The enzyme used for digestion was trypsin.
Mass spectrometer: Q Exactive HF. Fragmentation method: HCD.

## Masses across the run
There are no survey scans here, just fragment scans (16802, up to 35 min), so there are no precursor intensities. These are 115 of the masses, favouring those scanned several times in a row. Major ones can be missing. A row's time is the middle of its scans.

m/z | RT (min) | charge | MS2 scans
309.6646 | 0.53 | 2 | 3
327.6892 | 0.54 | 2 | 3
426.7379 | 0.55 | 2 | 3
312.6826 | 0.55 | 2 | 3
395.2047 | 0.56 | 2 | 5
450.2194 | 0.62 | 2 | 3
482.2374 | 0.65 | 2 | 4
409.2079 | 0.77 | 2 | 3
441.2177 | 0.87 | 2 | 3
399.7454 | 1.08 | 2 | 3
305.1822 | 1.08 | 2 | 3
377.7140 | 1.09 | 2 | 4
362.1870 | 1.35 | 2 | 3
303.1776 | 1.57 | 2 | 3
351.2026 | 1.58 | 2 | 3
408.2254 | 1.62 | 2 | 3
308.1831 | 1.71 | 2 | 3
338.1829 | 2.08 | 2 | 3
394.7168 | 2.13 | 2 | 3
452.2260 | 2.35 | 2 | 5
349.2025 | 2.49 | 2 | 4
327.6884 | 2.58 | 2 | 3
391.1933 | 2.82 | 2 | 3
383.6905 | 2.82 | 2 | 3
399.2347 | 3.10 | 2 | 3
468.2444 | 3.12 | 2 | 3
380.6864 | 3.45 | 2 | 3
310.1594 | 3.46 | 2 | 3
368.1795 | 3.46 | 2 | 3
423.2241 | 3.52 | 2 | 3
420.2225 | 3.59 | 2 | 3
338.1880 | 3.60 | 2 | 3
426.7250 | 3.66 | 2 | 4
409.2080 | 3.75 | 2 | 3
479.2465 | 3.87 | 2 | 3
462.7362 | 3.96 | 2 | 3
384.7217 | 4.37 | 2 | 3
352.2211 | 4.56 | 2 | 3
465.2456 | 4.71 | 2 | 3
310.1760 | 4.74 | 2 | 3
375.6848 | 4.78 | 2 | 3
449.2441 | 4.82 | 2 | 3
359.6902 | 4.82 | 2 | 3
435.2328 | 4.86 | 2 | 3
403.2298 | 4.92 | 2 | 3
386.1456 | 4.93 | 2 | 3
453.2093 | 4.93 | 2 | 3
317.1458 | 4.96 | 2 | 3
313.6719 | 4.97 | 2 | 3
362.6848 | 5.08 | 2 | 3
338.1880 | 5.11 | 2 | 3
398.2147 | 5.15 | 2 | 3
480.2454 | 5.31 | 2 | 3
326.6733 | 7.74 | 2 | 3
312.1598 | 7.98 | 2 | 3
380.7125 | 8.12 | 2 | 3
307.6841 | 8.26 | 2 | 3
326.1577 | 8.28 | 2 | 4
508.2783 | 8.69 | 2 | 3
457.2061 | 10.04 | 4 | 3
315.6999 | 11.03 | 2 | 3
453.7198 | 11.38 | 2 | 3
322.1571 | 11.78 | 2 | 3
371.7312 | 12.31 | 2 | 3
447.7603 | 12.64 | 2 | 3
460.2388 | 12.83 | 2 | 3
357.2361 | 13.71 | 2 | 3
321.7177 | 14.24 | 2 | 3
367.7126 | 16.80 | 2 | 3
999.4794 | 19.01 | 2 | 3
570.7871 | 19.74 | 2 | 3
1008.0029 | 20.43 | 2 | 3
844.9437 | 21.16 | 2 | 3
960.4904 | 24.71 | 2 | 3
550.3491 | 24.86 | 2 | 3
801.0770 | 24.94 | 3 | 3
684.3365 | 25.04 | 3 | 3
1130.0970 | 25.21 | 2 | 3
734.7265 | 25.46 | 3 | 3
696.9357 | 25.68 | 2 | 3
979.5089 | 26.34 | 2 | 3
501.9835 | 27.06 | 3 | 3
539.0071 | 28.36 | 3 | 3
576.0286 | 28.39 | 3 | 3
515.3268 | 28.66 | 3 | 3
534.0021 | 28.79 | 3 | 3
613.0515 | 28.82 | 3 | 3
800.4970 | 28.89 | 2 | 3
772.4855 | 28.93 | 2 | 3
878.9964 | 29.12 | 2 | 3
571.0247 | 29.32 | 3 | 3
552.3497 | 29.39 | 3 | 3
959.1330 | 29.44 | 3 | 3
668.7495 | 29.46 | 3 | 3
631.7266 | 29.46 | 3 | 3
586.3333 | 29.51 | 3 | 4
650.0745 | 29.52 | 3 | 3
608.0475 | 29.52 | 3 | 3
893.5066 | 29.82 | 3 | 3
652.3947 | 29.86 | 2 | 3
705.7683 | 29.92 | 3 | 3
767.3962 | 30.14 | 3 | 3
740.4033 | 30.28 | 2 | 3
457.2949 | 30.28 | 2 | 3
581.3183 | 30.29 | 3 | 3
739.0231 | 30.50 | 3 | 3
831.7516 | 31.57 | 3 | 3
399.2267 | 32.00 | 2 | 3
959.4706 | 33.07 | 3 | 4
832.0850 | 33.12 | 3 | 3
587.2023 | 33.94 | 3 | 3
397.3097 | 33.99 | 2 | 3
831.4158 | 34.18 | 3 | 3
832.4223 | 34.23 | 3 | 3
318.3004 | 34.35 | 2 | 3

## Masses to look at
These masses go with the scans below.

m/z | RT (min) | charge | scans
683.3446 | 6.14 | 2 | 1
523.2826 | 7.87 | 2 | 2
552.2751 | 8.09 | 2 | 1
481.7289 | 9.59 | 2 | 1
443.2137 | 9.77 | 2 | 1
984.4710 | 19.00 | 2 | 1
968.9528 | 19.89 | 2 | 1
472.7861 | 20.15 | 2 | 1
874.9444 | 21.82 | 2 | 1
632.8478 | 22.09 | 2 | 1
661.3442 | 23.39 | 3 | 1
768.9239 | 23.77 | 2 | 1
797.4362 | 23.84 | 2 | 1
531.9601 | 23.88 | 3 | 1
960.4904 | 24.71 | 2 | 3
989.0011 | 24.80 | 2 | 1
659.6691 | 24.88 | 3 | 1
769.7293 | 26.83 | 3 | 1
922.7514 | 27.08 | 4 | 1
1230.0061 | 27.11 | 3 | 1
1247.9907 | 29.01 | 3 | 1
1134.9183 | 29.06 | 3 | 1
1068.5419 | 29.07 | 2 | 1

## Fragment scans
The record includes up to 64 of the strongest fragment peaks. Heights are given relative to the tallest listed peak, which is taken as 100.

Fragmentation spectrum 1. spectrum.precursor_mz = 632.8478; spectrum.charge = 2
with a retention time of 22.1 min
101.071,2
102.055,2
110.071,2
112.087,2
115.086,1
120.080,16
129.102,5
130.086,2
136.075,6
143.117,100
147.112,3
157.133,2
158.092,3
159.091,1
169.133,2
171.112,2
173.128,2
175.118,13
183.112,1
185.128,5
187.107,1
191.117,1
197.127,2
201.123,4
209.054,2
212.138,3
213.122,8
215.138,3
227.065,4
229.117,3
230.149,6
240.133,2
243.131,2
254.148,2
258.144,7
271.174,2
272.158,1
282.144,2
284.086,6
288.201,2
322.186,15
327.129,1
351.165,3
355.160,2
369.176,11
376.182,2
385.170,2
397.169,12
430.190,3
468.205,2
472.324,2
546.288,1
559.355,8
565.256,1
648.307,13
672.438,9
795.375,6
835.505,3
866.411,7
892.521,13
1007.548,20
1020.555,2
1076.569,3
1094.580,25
ID: (+57.02)-ISDGYISALLR
Conf.: leaning, 80%
Competing matches: anything else [doubtful, 20%]
Fragment matches: 112.087 Imm-R-17 | 136.075 Imm-Y | 143.117 a1 | 157.133 AL-28 internal | 158.092 y1-17 | 171.112 b1 | 173.128 IS-28 internal | 175.118 y1 | 183.112 IS-18 internal | 185.128 AL internal | 201.123 IS internal | 230.149 a2 | 240.133 b2-18 | 254.148 ISA-18 internal | 258.144 b2 | 271.174 y2-17 | 272.158 ISA internal | 288.201 y2 | 355.160 b3-18 | 430.190 b4 | 472.324 y4 | 559.355 y5 | 672.438 y6 | 835.505 y7 | 892.521 y8 | 1007.548 y9 | 1076.569 y10-18 | 1094.580 y10

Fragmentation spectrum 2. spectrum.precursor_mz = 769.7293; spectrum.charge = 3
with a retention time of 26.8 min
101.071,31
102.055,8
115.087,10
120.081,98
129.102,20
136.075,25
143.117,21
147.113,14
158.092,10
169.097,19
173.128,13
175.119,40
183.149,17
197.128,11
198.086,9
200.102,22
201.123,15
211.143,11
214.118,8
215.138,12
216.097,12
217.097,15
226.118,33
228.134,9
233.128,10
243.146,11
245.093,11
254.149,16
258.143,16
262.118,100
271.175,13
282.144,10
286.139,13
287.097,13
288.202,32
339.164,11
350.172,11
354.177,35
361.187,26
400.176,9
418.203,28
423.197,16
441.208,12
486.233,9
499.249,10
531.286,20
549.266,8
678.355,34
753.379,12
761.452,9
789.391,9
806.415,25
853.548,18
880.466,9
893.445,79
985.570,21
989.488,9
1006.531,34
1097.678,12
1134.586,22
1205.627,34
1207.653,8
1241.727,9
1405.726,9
ID: FNVSTPQQSIAQLSQFLNER
Conf.: confident, 99%
Fragment matches: 101.071 Imm-Q | 102.055 Imm-E | 120.081 Imm-F | 158.092 y1-17 | 173.128 SI-28 internal | 175.119 y1 | 198.086 QS-18 internal | 200.102 AQ internal | 201.123 SI internal | 214.118 NV internal | 216.097 QS internal | 226.118 PQ internal | 228.134 LN internal | 245.093 b2-17 | 262.118 b2 | 286.139 STP internal | 354.177 PQQ internal | 361.187 b3 | 418.203 y3 | 441.208 PQQS internal | 531.286 y4 | 549.266 b5 | 678.355 y5 | 789.391 y6-17 | 806.415 y6 | 893.445 y7 | 1006.531 y8 | 1134.586 y9 | 1205.627 y10 | 1405.726 y12

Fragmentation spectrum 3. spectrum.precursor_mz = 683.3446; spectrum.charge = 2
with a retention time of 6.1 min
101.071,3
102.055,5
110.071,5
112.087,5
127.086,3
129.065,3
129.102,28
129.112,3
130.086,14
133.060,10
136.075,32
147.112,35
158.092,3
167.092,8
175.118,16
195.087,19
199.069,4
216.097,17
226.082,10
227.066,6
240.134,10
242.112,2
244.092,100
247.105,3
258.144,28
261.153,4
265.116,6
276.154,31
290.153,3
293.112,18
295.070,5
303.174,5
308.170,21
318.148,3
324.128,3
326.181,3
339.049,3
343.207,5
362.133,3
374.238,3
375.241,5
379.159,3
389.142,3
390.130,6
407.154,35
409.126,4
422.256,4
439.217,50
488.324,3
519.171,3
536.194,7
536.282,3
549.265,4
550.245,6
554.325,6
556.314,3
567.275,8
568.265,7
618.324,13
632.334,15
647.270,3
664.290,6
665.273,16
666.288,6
ID: unassigned

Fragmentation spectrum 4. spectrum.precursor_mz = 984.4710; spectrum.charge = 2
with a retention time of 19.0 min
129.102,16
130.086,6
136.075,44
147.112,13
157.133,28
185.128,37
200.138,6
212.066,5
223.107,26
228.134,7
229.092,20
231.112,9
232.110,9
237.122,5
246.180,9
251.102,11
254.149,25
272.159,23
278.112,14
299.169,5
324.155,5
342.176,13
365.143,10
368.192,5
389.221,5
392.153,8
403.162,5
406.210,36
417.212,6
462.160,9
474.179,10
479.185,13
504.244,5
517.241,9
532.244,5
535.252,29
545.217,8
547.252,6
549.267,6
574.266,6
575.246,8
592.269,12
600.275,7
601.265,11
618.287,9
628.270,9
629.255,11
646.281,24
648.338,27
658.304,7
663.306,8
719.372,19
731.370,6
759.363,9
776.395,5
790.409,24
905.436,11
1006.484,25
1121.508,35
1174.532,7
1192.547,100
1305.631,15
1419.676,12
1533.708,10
ID: ALSYNNIADTDAALEC(+57.02)VK
Conf.: confident, 99%
Fragment matches: 129.102 y1-18 | 130.086 y1-17 | 136.075 Imm-Y | 147.112 y1 | 157.133 a2 | 185.128 b2 | 200.138 NI-28 internal | 223.107 SY-28 internal | 228.134 NI internal | 229.092 NN internal | 246.180 y2 | 251.102 SY internal | 254.149 b3-18 | 272.159 b3 | 278.112 YN internal | 299.169 NIA internal | 342.176 NNI internal | 365.143 SYN internal | 392.153 YNN internal | 403.162 LEC(+57.02) internal | 406.210 y3 | 417.212 b4-18 | 479.185 SYNN internal | 517.241 y4-18 | 535.252 y4 | 549.267 b5 | 646.281 b6-17 | 648.338 y5 | 663.306 b6 | 719.372 y6 | 759.363 b7-17 | 776.395 b7 | 790.409 y7 | 905.436 y8 | 1006.484 y9 | 1121.508 y10 | 1174.532 y11-18 | 1192.547 y11 | 1305.631 y12 | 1419.676 y13 | 1533.708 y14

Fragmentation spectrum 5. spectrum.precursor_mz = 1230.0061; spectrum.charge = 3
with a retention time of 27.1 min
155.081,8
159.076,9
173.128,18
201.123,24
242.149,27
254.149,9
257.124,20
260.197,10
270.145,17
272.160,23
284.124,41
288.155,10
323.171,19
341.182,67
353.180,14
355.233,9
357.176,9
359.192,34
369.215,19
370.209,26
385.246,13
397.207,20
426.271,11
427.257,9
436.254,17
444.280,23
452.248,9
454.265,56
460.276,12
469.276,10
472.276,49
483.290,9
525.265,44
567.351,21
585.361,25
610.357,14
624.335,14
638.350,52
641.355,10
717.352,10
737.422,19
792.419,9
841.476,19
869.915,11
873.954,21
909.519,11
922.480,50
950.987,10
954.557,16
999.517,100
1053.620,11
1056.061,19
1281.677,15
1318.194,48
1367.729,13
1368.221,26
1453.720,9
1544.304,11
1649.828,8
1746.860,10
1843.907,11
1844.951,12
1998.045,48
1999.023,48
ID: SLSALIQQIVPADIQLPGPPPVGDAATEHQALAELK
Conf.: confident, 99%
Fragment matches: 155.081 PG internal | 159.076 SA internal | 173.128 a2 | 201.123 b2 | 242.149 IQ internal | 254.149 PVG internal | 257.124 QQ internal | 260.197 y2 | 270.145 b3-18 | 272.160 LSA internal | 284.124 PAD internal | 288.155 b3 | 341.182 b4-18 | 355.233 LIQ internal | 357.176 DIQ internal | 359.192 b4 | 370.209 IQQ internal | 385.246 LSAL internal | 397.207 PADI internal | 426.271 ALIQ internal | 427.257 LAEL internal | 444.280 a5 | 454.265 b5-18 | 460.276 y4 | 469.276 QQIV internal | 472.276 b5 | 483.290 LIQQ internal | 525.265 PADIQ internal | 567.351 b6-18 | 585.361 b6 | 638.350 PADIQL internal | 841.476 b8 | 873.954 y17^2+ | 909.519 y8 | 922.480 y18^2+ | 950.987 y19^2+ | 954.557 b9 | 999.517 y20^2+ | 1053.620 b10 | 1056.061 y21^2+ | 1281.677 y12 | 1318.194 y26^2+ | 1367.729 y27^2+ | 1368.221 y27^2+ isotope | 1453.720 y14

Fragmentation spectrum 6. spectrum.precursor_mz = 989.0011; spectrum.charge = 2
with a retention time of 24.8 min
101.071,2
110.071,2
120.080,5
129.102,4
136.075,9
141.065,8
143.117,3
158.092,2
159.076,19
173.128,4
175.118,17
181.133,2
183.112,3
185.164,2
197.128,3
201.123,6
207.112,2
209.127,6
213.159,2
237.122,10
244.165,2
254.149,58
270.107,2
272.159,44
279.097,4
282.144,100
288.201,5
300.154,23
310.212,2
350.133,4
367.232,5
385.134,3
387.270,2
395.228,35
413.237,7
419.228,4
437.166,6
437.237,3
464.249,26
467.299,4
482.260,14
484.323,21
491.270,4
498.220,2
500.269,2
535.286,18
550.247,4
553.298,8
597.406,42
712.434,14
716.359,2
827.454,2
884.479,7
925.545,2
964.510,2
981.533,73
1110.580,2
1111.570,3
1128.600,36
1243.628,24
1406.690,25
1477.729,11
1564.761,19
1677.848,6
ID: (+57.02)-ELLSAYDFPGDDLPVIR
Conf.: doubtful, 35%
Competing matches: E(+57.02)LLSAYDFPGDDLPVIR [doubtful, 25%]; anything else [tentative, 40%]
Localization is not certain.
Fragment matches (top candidate): 120.080 Imm-F | 136.075 Imm-Y | 158.092 y1-17 | 159.076 a1 | 173.128 LS-28 internal | 175.118 y1 | 183.112 LS-18 internal | 185.164 VI-28 internal | 197.128 PV internal | 201.123 LS internal | 213.159 VI internal | 270.107 PGD internal | 272.159 a2 | 279.097 YD internal | 282.144 b2-18 | 288.201 y2 | 300.154 b2 | 310.212 LPV internal | 350.133 AYD internal | 385.134 PGDD internal | 387.270 y3 | 395.228 b3-18 | 413.237 b3 | 437.166 SAYD internal | 467.299 y4-17 | 482.260 b4-18 | 484.323 y4 | 491.270 y9^2+ | 498.220 PGDDL internal | 500.269 b4 | 553.298 b5-18 | 597.406 y5 | 712.434 y6 | 716.359 b6-18 | 827.454 y7 | 884.479 y8 | 964.510 y9-17 | 981.533 y9 | 1110.580 y10-18 | 1111.570 y10-17 | 1128.600 y10 | 1243.628 y11 | 1406.690 y12 | 1477.729 y13 | 1564.761 y14 | 1677.848 y15

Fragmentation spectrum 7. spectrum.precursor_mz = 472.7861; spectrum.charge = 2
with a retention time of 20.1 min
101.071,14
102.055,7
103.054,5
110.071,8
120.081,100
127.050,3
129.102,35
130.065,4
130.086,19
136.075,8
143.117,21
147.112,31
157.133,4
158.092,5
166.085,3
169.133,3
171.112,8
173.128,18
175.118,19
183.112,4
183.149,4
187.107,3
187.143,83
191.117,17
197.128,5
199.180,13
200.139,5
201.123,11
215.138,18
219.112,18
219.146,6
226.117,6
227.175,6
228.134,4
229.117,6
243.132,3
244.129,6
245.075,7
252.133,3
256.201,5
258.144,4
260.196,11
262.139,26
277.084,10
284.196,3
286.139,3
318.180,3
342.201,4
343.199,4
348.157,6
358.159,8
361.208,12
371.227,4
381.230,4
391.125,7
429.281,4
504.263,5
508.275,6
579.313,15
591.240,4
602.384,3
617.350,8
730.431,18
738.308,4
ID: TLLLDELK
Conf.: confident, 99%
Fragment matches: 102.055 Imm-E | 129.102 y1-18 | 130.086 y1-17 | 147.112 y1 | 187.143 a2 | 197.128 b2-18 | 215.138 b2 | 260.196 y2 | 342.201 LLD internal | 358.159 LDE internal | 371.227 y3-18 | 504.263 y4 | 617.350 y5 | 730.431 y6

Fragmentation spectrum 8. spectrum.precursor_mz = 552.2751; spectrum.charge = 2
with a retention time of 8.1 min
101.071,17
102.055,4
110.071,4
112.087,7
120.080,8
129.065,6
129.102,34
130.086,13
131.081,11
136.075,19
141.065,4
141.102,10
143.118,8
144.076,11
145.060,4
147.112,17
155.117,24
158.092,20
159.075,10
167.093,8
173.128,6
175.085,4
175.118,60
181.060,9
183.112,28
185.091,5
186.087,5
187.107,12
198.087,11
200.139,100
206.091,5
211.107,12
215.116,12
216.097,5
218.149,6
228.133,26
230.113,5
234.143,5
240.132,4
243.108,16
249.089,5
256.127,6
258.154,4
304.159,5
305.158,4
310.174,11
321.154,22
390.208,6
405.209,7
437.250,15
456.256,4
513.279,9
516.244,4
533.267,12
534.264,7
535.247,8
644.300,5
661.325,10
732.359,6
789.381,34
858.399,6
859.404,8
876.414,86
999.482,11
ID: NLSGAQQTER
Conf.: confident, 99%
Fragment matches: 101.071 Imm-Q | 102.055 Imm-E | 112.087 Imm-R-17 | 129.065 GA internal | 145.060 SG internal | 158.092 y1-17 | 175.118 y1 | 198.087 SGA-18 internal | 200.139 a2 | 211.107 b2-17 | 216.097 SGA internal | 228.133 b2 | 230.113 QT internal | 304.159 y2 | 405.209 y3 | 516.244 y4-17 | 533.267 y4 | 644.300 y5-17 | 661.325 y5 | 732.359 y6 | 789.381 y7 | 858.399 y8-18 | 876.414 y8

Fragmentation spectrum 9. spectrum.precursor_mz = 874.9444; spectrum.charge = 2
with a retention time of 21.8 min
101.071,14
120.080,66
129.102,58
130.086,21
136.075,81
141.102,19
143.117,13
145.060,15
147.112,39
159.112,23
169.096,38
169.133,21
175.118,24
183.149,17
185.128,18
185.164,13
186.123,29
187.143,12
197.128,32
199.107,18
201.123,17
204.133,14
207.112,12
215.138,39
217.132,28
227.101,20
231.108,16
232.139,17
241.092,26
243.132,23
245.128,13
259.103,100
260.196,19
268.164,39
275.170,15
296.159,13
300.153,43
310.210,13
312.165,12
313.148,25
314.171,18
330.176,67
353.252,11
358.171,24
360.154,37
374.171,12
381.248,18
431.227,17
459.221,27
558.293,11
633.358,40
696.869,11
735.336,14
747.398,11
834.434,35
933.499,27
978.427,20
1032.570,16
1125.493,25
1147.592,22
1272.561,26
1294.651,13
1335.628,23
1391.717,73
ID: GSNVPFDVVSNPEFLK
Conf.: confident, 99%
Fragment matches: 120.080 Imm-F | 129.102 y1-18 | 130.086 y1-17 | 145.060 b2 | 147.112 y1 | 231.108 a3 | 241.092 b3-18 | 259.103 b3 | 260.196 y2 | 330.176 a4 | 358.171 b4 | 360.154 PFD internal | 374.171 PEF internal | 459.221 VPFD internal | 558.293 PFDVV internal | 633.358 y5 | 747.398 y6 | 834.434 y7 | 933.499 y8 | 1032.570 y9 | 1147.592 y10 | 1391.717 y12
Looks chimeric with: EIAYFFNESEIC(+57.02)AR, charge 2, m/z 874.90; its peaks: 175.118 y1 | 243.132 b2 | 314.171 b3 | 978.427 y8 | 1125.493 y9 | 1272.561 y10

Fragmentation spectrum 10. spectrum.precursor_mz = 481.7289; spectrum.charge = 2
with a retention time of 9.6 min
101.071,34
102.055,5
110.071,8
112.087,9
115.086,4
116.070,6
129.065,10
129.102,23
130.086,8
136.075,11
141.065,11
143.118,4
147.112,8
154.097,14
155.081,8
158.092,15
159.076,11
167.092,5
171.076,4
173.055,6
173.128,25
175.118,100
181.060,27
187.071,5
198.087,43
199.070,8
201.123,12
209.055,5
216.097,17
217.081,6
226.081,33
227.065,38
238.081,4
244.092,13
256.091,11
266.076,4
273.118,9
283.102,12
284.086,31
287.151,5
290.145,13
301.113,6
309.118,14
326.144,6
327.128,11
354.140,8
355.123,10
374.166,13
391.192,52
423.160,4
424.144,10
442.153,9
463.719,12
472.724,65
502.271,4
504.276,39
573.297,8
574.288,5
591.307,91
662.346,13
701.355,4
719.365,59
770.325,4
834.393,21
ID: QDGASLTDR
Conf.: confident, 99%
Fragment matches: 101.071 a1 | 112.087 Imm-R-17 | 129.065 GA internal | 141.065 AS-18 internal | 158.092 y1-17 | 159.076 AS internal | 173.055 DG internal | 173.128 SL-28 internal | 175.118 y1 | 199.070 TD-18 internal | 201.123 SL internal | 216.097 a2 | 217.081 TD internal | 226.081 b2-18 | 227.065 b2-17 | 244.092 b2 | 273.118 a3 | 283.102 b3-18 | 284.086 b3-17 | 287.151 y5-18^2+ | 290.145 y2 | 301.113 b3 | 354.140 b4-18 | 355.123 b4-17 | 374.166 y3-17 | 391.192 y3 | 442.153 b5-17 | 472.724 precursor-18^2+ | 504.276 y4 | 573.297 y5-18 | 591.307 y5 | 662.346 y6 | 701.355 y7-18 | 719.365 y7 | 770.325 b8-18 | 834.393 y8

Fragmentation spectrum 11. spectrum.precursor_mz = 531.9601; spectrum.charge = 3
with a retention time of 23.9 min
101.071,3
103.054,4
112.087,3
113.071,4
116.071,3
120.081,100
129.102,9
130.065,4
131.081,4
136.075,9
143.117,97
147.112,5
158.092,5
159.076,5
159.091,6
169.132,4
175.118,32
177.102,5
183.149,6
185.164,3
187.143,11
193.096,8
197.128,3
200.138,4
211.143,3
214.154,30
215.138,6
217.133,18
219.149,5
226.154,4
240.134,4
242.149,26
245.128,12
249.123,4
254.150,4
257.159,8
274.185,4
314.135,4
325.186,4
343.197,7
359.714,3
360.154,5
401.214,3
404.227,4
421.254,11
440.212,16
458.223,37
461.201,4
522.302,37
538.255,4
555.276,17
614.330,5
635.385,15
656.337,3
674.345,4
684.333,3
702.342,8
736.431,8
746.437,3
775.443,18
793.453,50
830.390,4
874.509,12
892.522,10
ID: (+57.02)-IATDPFVGTLTFVR
Conf.: leaning, 75%
Competing matches: anything else [doubtful, 25%]
Fragment matches: 112.087 Imm-R-17 | 120.081 Imm-F | 131.081 GT-28 internal | 143.117 a1 | 158.092 y1-17 | 159.076 GT internal | 175.118 y1 | 187.143 TL-28 internal | 197.128 TL-18 internal | 214.154 a2 | 215.138 TL internal | 217.133 PF-28 internal | 242.149 b2 | 245.128 PF internal | 249.123 TF internal | 257.159 y2-17 | 274.185 y2 | 314.135 TDP internal | 325.186 b3-18 | 343.197 b3 | 359.714 y6-18^2+ | 360.154 DPF internal | 401.214 PFVG internal | 404.227 y3-17 | 421.254 y3 | 440.212 b4-18 | 458.223 b4 | 461.201 TDPF internal | 522.302 y4 | 555.276 b5 | 635.385 y5 | 674.345 a6 | 684.333 b6-18 | 702.342 b6 | 736.431 y6 | 775.443 y7-18 | 793.453 y7 | 874.509 y8-18 | 892.522 y8

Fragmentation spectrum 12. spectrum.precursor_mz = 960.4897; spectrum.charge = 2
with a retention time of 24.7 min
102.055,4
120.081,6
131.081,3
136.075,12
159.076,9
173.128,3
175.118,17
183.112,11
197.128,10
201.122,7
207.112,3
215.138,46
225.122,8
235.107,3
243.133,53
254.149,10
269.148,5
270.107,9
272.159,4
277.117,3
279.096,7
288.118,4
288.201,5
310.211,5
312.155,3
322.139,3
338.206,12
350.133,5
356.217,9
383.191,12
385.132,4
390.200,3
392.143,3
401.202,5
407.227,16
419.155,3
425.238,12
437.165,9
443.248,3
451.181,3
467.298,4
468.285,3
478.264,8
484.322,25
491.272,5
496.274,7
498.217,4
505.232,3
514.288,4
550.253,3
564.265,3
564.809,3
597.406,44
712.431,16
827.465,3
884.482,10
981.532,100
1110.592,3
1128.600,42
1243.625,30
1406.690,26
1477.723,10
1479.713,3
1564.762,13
ID: ELLSAYDFPGDDLPVIR
Conf.: confident, 99%
Fragment matches: 102.055 a1 | 120.081 Imm-F | 131.081 SA-28 internal | 136.075 Imm-Y | 159.076 SA internal | 173.128 LS-28 internal | 175.118 y1 | 183.112 LS-18 internal | 197.128 PV internal | 201.122 LS internal | 207.112 AY-28 internal | 215.138 a2 | 225.122 b2-18 | 235.107 AY internal | 243.133 b2 | 254.149 LSA-18 internal | 270.107 PGD internal | 272.159 LSA internal | 279.096 YD internal | 288.201 y2 | 310.211 LPV internal | 322.139 SAY internal | 338.206 b3-18 | 350.133 AYD internal | 356.217 b3 | 385.132 PGDD internal | 425.238 b4-18 | 437.165 SAYD internal | 443.248 b4 | 467.298 y4-17 | 484.322 y4 | 491.272 y9^2+ | 496.274 b5-18 | 498.217 PGDDL internal | 514.288 b5 | 564.809 y10^2+ | 597.406 y5 | 712.431 y6 | 827.465 y7 | 884.482 y8 | 981.532 y9 | 1110.592 y10-18 | 1128.600 y10 | 1243.625 y11 | 1406.690 y12 | 1477.723 y13 | 1564.762 y14

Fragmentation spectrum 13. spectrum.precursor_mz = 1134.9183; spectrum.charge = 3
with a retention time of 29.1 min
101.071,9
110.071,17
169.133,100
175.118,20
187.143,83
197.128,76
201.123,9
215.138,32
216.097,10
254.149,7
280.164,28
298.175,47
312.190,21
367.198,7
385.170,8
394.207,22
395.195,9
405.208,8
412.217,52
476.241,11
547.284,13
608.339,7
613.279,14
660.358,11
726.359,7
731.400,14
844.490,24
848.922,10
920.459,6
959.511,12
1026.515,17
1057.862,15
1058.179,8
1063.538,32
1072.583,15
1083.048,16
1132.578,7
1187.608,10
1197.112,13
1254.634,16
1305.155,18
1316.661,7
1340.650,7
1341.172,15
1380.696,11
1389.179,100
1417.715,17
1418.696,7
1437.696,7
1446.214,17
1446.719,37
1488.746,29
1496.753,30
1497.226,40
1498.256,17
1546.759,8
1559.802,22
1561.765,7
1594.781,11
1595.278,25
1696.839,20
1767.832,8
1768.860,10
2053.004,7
ID: TLPVTNPATDEVIGQVAHAATEDLDLALAATER
Conf.: confident, 99%
Fragment matches: 101.071 Imm-Q | 110.071 Imm-H | 175.118 y1 | 187.143 a2 | 197.128 b2-18 | 201.123 VT internal | 215.138 b2 | 216.097 TN internal | 280.164 PVT-18 internal | 298.175 PVT internal | 312.190 b3 | 385.170 PATD internal | 405.208 y3 | 412.217 PVTN internal | 476.241 y4 | 547.284 y5 | 608.339 b6-18 | 613.279 PATDEV internal | 660.358 y6 | 731.400 y7 | 844.490 y8 | 848.922 y16^2+ | 959.511 y9 | 1026.515 y20^2+ | 1063.538 y31^3+ | 1072.583 y10 | 1083.048 y21^2+ | 1132.578 y22^2+ | 1187.608 y11 | 1197.112 y23^2+ | 1254.634 y24^2+ | 1305.155 y25^2+ | 1316.661 y12 | 1340.650 y26^2+ | 1380.696 y27-17^2+ | 1389.179 y27^2+ | 1417.715 y13 | 1437.696 y28-17^2+ | 1446.214 y28^2+ | 1446.719 y28^2+ isotope | 1488.746 y14 | 1496.753 y29^2+ | 1559.802 y15 | 1594.781 y31^2+ | 1595.278 y31^2+ isotope | 1696.839 y16

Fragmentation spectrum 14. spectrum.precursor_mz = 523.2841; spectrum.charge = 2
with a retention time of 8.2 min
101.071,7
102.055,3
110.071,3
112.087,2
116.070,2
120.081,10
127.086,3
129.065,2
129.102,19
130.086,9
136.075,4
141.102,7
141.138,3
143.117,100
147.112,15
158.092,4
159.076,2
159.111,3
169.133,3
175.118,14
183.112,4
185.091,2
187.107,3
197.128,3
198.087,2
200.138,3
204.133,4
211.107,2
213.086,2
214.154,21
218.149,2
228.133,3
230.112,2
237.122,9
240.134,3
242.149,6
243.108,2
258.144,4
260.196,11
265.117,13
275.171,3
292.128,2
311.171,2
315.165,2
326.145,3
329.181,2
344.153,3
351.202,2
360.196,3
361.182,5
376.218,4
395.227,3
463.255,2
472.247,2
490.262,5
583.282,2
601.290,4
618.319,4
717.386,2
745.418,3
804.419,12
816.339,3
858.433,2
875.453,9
ID: (+57.02)-IASVQNTQK
Conf.: fairly confident, 90%
Fragment matches: 101.071 Imm-Q | 129.102 y1-18 | 130.086 y1-17 | 143.117 a1 | 147.112 y1 | 159.076 AS internal | 159.111 SV-28 internal | 187.107 SV internal | 200.138 VQ-28 internal | 214.154 a2 | 228.133 VQ internal | 230.112 TQ internal | 237.122 y4-17^2+ | 242.149 b2 | 243.108 QN internal | 258.144 y2-17 | 275.171 y2 | 311.171 b3-18 | 315.165 SVQ internal | 326.145 QNT-18 internal | 329.181 b3 | 344.153 QNT internal | 376.218 y3 | 472.247 y4-18 | 490.262 y4 | 601.290 y5-17 | 618.319 y5 | 717.386 y6 | 804.419 y7 | 858.433 y8-17 | 875.453 y8

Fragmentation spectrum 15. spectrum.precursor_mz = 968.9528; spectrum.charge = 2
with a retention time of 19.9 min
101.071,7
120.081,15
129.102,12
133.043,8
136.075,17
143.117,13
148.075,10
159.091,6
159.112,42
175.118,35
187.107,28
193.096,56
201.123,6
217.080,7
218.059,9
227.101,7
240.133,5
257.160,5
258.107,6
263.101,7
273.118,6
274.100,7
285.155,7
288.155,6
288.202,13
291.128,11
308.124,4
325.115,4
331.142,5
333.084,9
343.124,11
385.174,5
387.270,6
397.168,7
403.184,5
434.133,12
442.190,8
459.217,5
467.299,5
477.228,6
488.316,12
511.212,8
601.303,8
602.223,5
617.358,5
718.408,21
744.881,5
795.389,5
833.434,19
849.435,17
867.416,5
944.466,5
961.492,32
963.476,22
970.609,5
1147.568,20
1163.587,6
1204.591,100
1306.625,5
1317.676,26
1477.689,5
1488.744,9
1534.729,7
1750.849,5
ID: SVTDGC(+57.02)IGWQDTETVLR
Conf.: confident, 99%
Fragment matches: 101.071 Imm-Q | 133.043 Imm-C(cam) | 159.091 Imm-W | 159.112 a2 | 175.118 y1 | 187.107 b2 | 201.123 VT internal | 217.080 TD internal | 218.059 GC(+57.02) internal | 274.100 TDG internal | 288.155 b3 | 288.202 y2 | 331.142 GC(+57.02)I internal | 333.084 DGC(+57.02) internal | 385.174 b4-18 | 387.270 y3 | 403.184 b4 | 434.133 TDGC(+57.02) internal | 442.190 b5-18 | 488.316 y4 | 602.223 b6-18 | 617.358 y5 | 718.408 y6 | 833.434 y7 | 944.466 y8-17 | 961.492 y8 | 1147.568 y9 | 1204.591 y10 | 1317.676 y11 | 1534.729 y13

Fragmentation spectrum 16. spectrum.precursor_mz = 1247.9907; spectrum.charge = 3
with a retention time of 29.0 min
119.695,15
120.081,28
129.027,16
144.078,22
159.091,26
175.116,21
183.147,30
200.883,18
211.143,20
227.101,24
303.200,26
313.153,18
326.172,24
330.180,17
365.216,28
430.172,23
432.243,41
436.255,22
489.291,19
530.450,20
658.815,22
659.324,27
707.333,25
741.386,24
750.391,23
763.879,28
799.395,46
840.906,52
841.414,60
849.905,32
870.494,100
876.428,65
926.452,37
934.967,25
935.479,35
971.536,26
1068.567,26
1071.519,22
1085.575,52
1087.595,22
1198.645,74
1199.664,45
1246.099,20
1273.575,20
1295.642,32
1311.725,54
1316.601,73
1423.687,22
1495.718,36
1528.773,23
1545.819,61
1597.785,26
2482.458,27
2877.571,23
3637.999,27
ID: TLGVGTHGTTYGGNPLATAVAGTVFSIINTPEVLEGVK
Conf.: fairly confident, 90%
Fragment matches: 120.081 Imm-F | 183.147 PL-28 internal | 211.143 PL internal | 227.101 PE internal | 303.200 y3 | 432.243 y4 | 658.815 b14^2+ | 707.333 b15^2+ | 763.879 b16^2+ | 799.395 b17^2+ | 840.906 b18-18^2+ | 841.414 b18-17^2+ | 870.494 y8 | 876.428 b19-18^2+ | 926.452 b20-17^2+ | 934.967 b20^2+ | 971.536 y9 | 1085.575 y10 | 1198.645 y11 | 1311.725 y12 | 1316.601 b14 | 1545.819 y14 | 1597.785 b17

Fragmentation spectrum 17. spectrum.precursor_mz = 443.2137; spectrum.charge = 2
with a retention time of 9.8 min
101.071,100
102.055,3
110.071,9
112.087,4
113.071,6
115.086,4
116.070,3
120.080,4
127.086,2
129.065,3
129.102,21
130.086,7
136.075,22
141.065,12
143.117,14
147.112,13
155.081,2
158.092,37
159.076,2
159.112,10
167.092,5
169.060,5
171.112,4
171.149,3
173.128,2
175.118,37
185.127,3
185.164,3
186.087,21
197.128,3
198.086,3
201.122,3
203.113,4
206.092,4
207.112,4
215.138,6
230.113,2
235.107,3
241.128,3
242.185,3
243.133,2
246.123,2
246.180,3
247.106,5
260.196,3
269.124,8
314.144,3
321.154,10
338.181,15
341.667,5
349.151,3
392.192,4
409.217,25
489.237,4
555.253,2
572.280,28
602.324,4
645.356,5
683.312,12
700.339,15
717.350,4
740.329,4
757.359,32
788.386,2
ID: (+57.02)-AGQYAYR
Conf.: fairly confident, 85%
Competing matches: anything else [doubtful, 15%]
Fragment matches: 101.071 a1 | 112.087 Imm-R-17 | 129.065 b1 | 136.075 Imm-Y | 158.092 a2 | 175.118 y1 | 186.087 b2 | 207.112 YA-28 internal | 235.107 YA internal | 314.144 b3 | 321.154 y2-17 | 338.181 y2 | 349.151 GQY internal | 392.192 y3-17 | 409.217 y3 | 555.253 y4-17 | 572.280 y4 | 683.312 y5-17 | 700.339 y5 | 740.329 y6-17 | 757.359 y6

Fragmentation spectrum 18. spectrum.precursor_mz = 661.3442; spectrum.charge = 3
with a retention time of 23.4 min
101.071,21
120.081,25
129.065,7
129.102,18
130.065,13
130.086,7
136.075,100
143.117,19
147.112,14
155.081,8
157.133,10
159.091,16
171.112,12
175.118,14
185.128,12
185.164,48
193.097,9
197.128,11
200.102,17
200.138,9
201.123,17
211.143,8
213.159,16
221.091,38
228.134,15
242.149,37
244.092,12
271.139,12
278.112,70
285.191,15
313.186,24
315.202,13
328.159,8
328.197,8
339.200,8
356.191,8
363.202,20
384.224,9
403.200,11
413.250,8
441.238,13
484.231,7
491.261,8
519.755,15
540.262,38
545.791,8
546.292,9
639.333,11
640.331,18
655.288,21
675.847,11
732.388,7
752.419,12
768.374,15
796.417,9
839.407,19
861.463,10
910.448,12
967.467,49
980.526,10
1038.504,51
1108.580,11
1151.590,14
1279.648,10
ID: YGGLGALAGAIAGAAIDHNNR
Conf.: confident, 99%
Fragment matches: 101.071 GA-28 internal | 129.065 GA internal | 136.075 Imm-Y | 143.117 GL-28 internal | 157.133 AL-28 internal | 171.112 GL internal | 175.118 y1 | 185.128 AL internal | 193.097 a2 | 200.102 AGA internal | 221.091 b2 | 228.134 GGL internal | 242.149 LGA internal | 271.139 AGAA internal | 278.112 b3 | 313.186 GALA internal | 403.200 y3 | 519.755 y10^2+ | 540.262 y4 | 640.331 y13^2+ | 655.288 y5 | 675.847 y14^2+ | 732.388 y15^2+ | 768.374 y6 | 796.417 y17^2+ | 839.407 y7 | 910.448 y8 | 967.467 y9 | 1038.504 y10 | 1151.590 y11 | 1279.648 y13

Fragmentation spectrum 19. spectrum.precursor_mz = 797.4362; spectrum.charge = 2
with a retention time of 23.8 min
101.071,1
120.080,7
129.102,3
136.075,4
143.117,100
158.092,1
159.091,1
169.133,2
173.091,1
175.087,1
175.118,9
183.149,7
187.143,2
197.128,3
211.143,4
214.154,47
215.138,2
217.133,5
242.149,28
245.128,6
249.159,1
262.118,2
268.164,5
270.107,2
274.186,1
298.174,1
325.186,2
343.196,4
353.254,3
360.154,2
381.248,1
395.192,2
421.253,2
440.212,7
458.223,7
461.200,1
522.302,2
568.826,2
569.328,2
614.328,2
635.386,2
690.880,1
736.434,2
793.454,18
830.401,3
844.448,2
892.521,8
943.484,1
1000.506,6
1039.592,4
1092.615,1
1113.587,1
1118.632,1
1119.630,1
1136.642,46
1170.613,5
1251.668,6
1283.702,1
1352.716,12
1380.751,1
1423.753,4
ID: (+57.02)-IATDPFVGTLTFVR
Conf.: fairly confident, 90%
Fragment matches: 120.080 Imm-F | 143.117 a1 | 158.092 y1-17 | 173.091 AT internal | 175.118 y1 | 187.143 TL-28 internal | 197.128 TL-18 internal | 214.154 a2 | 215.138 TL internal | 217.133 PF-28 internal | 242.149 b2 | 245.128 PF internal | 274.186 y2 | 325.186 b3-18 | 343.196 b3 | 360.154 DPF internal | 421.253 y3 | 440.212 b4-18 | 458.223 b4 | 461.200 TDPF internal | 522.302 y4 | 568.826 y10^2+ | 569.328 y10^2+ isotope | 635.386 y5 | 736.434 y6 | 793.454 y7 | 892.521 y8 | 1039.592 y9 | 1118.632 y10-18 | 1119.630 y10-18 isotope | 1136.642 y10 | 1251.668 y11 | 1352.716 y12 | 1423.753 y13

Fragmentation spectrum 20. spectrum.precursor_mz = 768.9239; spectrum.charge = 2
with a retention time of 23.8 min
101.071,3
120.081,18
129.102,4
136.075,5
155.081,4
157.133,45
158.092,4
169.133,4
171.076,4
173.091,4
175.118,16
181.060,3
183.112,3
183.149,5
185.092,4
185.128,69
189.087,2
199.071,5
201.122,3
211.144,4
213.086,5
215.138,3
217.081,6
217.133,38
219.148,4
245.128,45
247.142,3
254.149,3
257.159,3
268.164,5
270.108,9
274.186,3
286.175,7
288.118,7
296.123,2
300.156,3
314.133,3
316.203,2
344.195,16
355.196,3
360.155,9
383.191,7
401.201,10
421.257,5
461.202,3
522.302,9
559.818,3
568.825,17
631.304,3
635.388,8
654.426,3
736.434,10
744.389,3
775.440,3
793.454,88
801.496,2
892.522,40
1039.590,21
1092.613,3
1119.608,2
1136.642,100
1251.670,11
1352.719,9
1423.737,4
Against scan 19, this peptide measures about 57.02 Da lighter. The peaks in common include that scan's y6, y7, y8, y9, y10, y10^2+, y11 and y12. Shifted by that mass: scan 19's b2 to 185.128, b3 to 286.175, b4 to 401.201.
ID: IATDPFVGTLTFVR
Conf.: confident, 99%
Fragment matches: 120.081 Imm-F | 155.081 AT-18 internal | 157.133 a2 | 158.092 y1-17 | 173.091 AT internal | 175.118 y1 | 185.092 DP-28 internal | 185.128 b2 | 189.087 TD-28 internal | 199.071 TD-18 internal | 213.086 DP internal | 215.138 TL internal | 217.081 TD internal | 217.133 PF-28 internal | 219.148 FV-28 internal | 245.128 PF internal | 247.142 FV internal | 257.159 y2-17 | 268.164 b3-18 | 270.108 ATD-18 internal | 274.186 y2 | 286.175 b3 | 288.118 ATD internal | 296.123 TDP-18 internal | 314.133 TDP internal | 344.195 PFV internal | 360.155 DPF internal | 383.191 b4-18 | 401.201 b4 | 421.257 y3 | 461.202 TDPF internal | 522.302 y4 | 559.818 y10-18^2+ | 568.825 y10^2+ | 635.388 y5 | 736.434 y6 | 744.389 b7 | 775.440 y7-18 | 793.454 y7 | 892.522 y8 | 1039.590 y9 | 1119.608 y10-17 | 1136.642 y10 | 1251.670 y11 | 1352.719 y12

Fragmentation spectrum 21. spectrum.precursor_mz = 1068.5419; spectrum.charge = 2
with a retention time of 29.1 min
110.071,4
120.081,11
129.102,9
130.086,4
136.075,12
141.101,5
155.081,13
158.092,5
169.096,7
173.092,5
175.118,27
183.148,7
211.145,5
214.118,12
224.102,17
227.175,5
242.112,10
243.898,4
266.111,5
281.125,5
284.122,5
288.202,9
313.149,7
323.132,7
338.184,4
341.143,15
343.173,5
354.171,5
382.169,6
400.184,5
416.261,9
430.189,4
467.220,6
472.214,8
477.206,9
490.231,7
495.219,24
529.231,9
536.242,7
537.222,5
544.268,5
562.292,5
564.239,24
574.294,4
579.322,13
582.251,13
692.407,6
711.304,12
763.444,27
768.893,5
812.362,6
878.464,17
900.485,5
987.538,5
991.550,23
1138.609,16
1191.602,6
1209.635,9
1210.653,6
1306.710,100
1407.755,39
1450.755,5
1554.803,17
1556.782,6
ID: (-17.03)-QATGPGSFTPAFLDALYQLR
Conf.: confident, 99%
Fragment matches: 120.081 Imm-F | 136.075 Imm-Y | 141.101 PA-28 internal | 155.081 a2 | 158.092 y1-17 | 169.096 PA internal | 173.092 AT internal | 175.118 y1 | 224.102 PGS-18 internal | 242.112 PGS internal | 266.111 b3-18 | 284.122 b3 | 288.202 y2 | 313.149 a4 | 323.132 b4-18 | 341.143 b4 | 416.261 y3 | 467.220 a6 | 477.206 b6-18 | 490.231 PGSFT internal | 495.219 b6 | 562.292 y4-17 | 564.239 b7-18 | 579.322 y4 | 582.251 b7 | 692.407 y5 | 711.304 b8-18 | 763.444 y6 | 812.362 b9-18 | 878.464 y7 | 991.550 y8 | 1138.609 y9 | 1306.710 y11 | 1407.755 y12 | 1554.803 y13

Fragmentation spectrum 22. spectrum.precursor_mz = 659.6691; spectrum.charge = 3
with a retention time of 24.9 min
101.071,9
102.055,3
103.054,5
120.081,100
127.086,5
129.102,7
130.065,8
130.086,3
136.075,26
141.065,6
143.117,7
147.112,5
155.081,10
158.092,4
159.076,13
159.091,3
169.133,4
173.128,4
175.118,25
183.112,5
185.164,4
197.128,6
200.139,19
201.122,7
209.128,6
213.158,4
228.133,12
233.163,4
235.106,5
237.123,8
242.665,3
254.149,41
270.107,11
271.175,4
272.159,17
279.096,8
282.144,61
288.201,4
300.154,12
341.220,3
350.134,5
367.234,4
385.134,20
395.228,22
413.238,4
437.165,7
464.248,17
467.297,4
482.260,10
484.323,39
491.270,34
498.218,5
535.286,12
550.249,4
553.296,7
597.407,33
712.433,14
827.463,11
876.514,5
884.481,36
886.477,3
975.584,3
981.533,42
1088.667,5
ID: (+57.02)-ELLSAYDFPGDDLPVIR
Conf.: doubtful, 35%
Competing matches: E(+57.02)LLSAYDFPGDDLPVIR [doubtful, 25%]; anything else [tentative, 40%]
Localization is not certain.
Fragment matches (top candidate): 102.055 Imm-E | 120.081 Imm-F | 127.086 PG-28 internal | 136.075 Imm-Y | 155.081 PG internal | 158.092 y1-17 | 159.076 a1 | 169.133 PV-28 internal | 173.128 LS-28 internal | 175.118 y1 | 183.112 LS-18 internal | 185.164 VI-28 internal | 197.128 PV internal | 201.122 LS internal | 213.158 VI internal | 235.106 AY internal | 242.665 y4^2+ | 270.107 PGD internal | 271.175 y2-17 | 272.159 a2 | 279.096 YD internal | 282.144 b2-18 | 288.201 y2 | 300.154 b2 | 350.134 AYD internal | 385.134 PGDD internal | 395.228 b3-18 | 413.238 b3 | 437.165 SAYD internal | 467.297 y4-17 | 482.260 b4-18 | 484.323 y4 | 491.270 y9^2+ | 498.218 PGDDL internal | 553.296 b5-18 | 597.407 y5 | 712.433 y6 | 827.463 y7 | 884.481 y8 | 981.533 y9

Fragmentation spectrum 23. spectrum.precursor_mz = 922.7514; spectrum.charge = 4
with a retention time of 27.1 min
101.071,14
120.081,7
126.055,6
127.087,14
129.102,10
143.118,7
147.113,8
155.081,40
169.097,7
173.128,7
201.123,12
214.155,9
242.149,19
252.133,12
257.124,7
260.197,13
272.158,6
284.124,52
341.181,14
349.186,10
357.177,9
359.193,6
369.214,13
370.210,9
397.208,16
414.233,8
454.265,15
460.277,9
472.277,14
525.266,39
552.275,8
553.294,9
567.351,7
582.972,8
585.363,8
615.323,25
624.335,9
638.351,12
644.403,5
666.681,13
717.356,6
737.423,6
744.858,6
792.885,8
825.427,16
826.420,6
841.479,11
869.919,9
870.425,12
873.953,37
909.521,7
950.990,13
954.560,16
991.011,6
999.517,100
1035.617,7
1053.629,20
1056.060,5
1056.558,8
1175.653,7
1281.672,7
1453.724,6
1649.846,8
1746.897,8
Same neutral mass as scan 5, in a different charge state and at about the same time. The peaks in common include that scan's y4, y8, y12, y14, y17^2+, y19^2+, y20^2+ and y21^2+.
ID: SLSALIQQIVPADIQLPGPPPVGDAATEHQALAELK
Conf.: confident, 99%
Fragment matches: 101.071 Imm-Q | 127.087 PG-28 internal | 129.102 y1-18 | 147.113 y1 | 155.081 PG internal | 169.097 PA internal | 173.128 a2 | 201.123 b2 | 214.155 IQ-28 internal | 242.149 IQ internal | 252.133 PGP internal | 257.124 QQ internal | 260.197 y2 | 272.158 LSA internal | 284.124 PAD internal | 341.181 b4-18 | 349.186 PGPP internal | 357.177 DIQ internal | 359.193 b4 | 370.210 IQQ internal | 397.208 PADI internal | 454.265 b5-18 | 460.277 y4 | 472.277 b5 | 525.266 PADIQ internal | 567.351 b6-18 | 582.972 y17^3+ | 585.363 b6 | 615.323 y18^3+ | 638.351 PADIQL internal | 644.403 y6 | 666.681 y20^3+ | 825.427 y16^2+ | 841.479 b8 | 873.953 y17^2+ | 909.521 y8 | 950.990 y19^2+ | 954.560 b9 | 991.011 y20-17^2+ | 999.517 y20^2+ | 1035.617 b10-18 | 1053.629 b10 | 1056.060 y21^2+ | 1056.558 y21^2+ isotope | 1281.672 y12 | 1453.724 y14 | 1649.846 y16 | 1746.897 y17

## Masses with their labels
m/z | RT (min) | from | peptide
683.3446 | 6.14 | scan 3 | unassigned
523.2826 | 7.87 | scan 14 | (+57.02)-IASVQNTQK
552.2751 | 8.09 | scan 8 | NLSGAQQTER
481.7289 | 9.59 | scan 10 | QDGASLTDR
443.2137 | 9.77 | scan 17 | (+57.02)-AGQYAYR
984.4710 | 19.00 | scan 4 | ALSYNNIADTDAALEC(+57.02)VK
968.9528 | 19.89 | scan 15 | SVTDGC(+57.02)IGWQDTETVLR
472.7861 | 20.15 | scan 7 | TLLLDELK
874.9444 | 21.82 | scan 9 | GSNVPFDVVSNPEFLK
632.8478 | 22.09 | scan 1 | (+57.02)-ISDGYISALLR (uncertain)
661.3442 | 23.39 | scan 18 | YGGLGALAGAIAGAAIDHNNR
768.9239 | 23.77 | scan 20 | IATDPFVGTLTFVR
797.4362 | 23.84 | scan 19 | (+57.02)-IATDPFVGTLTFVR
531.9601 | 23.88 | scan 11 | (+57.02)-IATDPFVGTLTFVR (uncertain)
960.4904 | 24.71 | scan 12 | ELLSAYDFPGDDLPVIR
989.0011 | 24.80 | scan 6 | (+57.02)-ELLSAYDFPGDDLPVIR (only a guess)
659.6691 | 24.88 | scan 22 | (+57.02)-ELLSAYDFPGDDLPVIR (only a guess)
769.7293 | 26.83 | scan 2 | FNVSTPQQSIAQLSQFLNER
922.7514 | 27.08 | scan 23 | SLSALIQQIVPADIQLPGPPPVGDAATEHQALAELK
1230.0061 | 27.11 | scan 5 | SLSALIQQIVPADIQLPGPPPVGDAATEHQALAELK
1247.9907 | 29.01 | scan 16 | TLGVGTHGTTYGGNPLATAVAGTVFSIINTPEVLEGVK
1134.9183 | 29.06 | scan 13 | TLPVTNPATDEVIGQVAHAATEDLDLALAATER
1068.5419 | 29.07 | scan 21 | (-17.03)-QATGPGSFTPAFLDALYQLR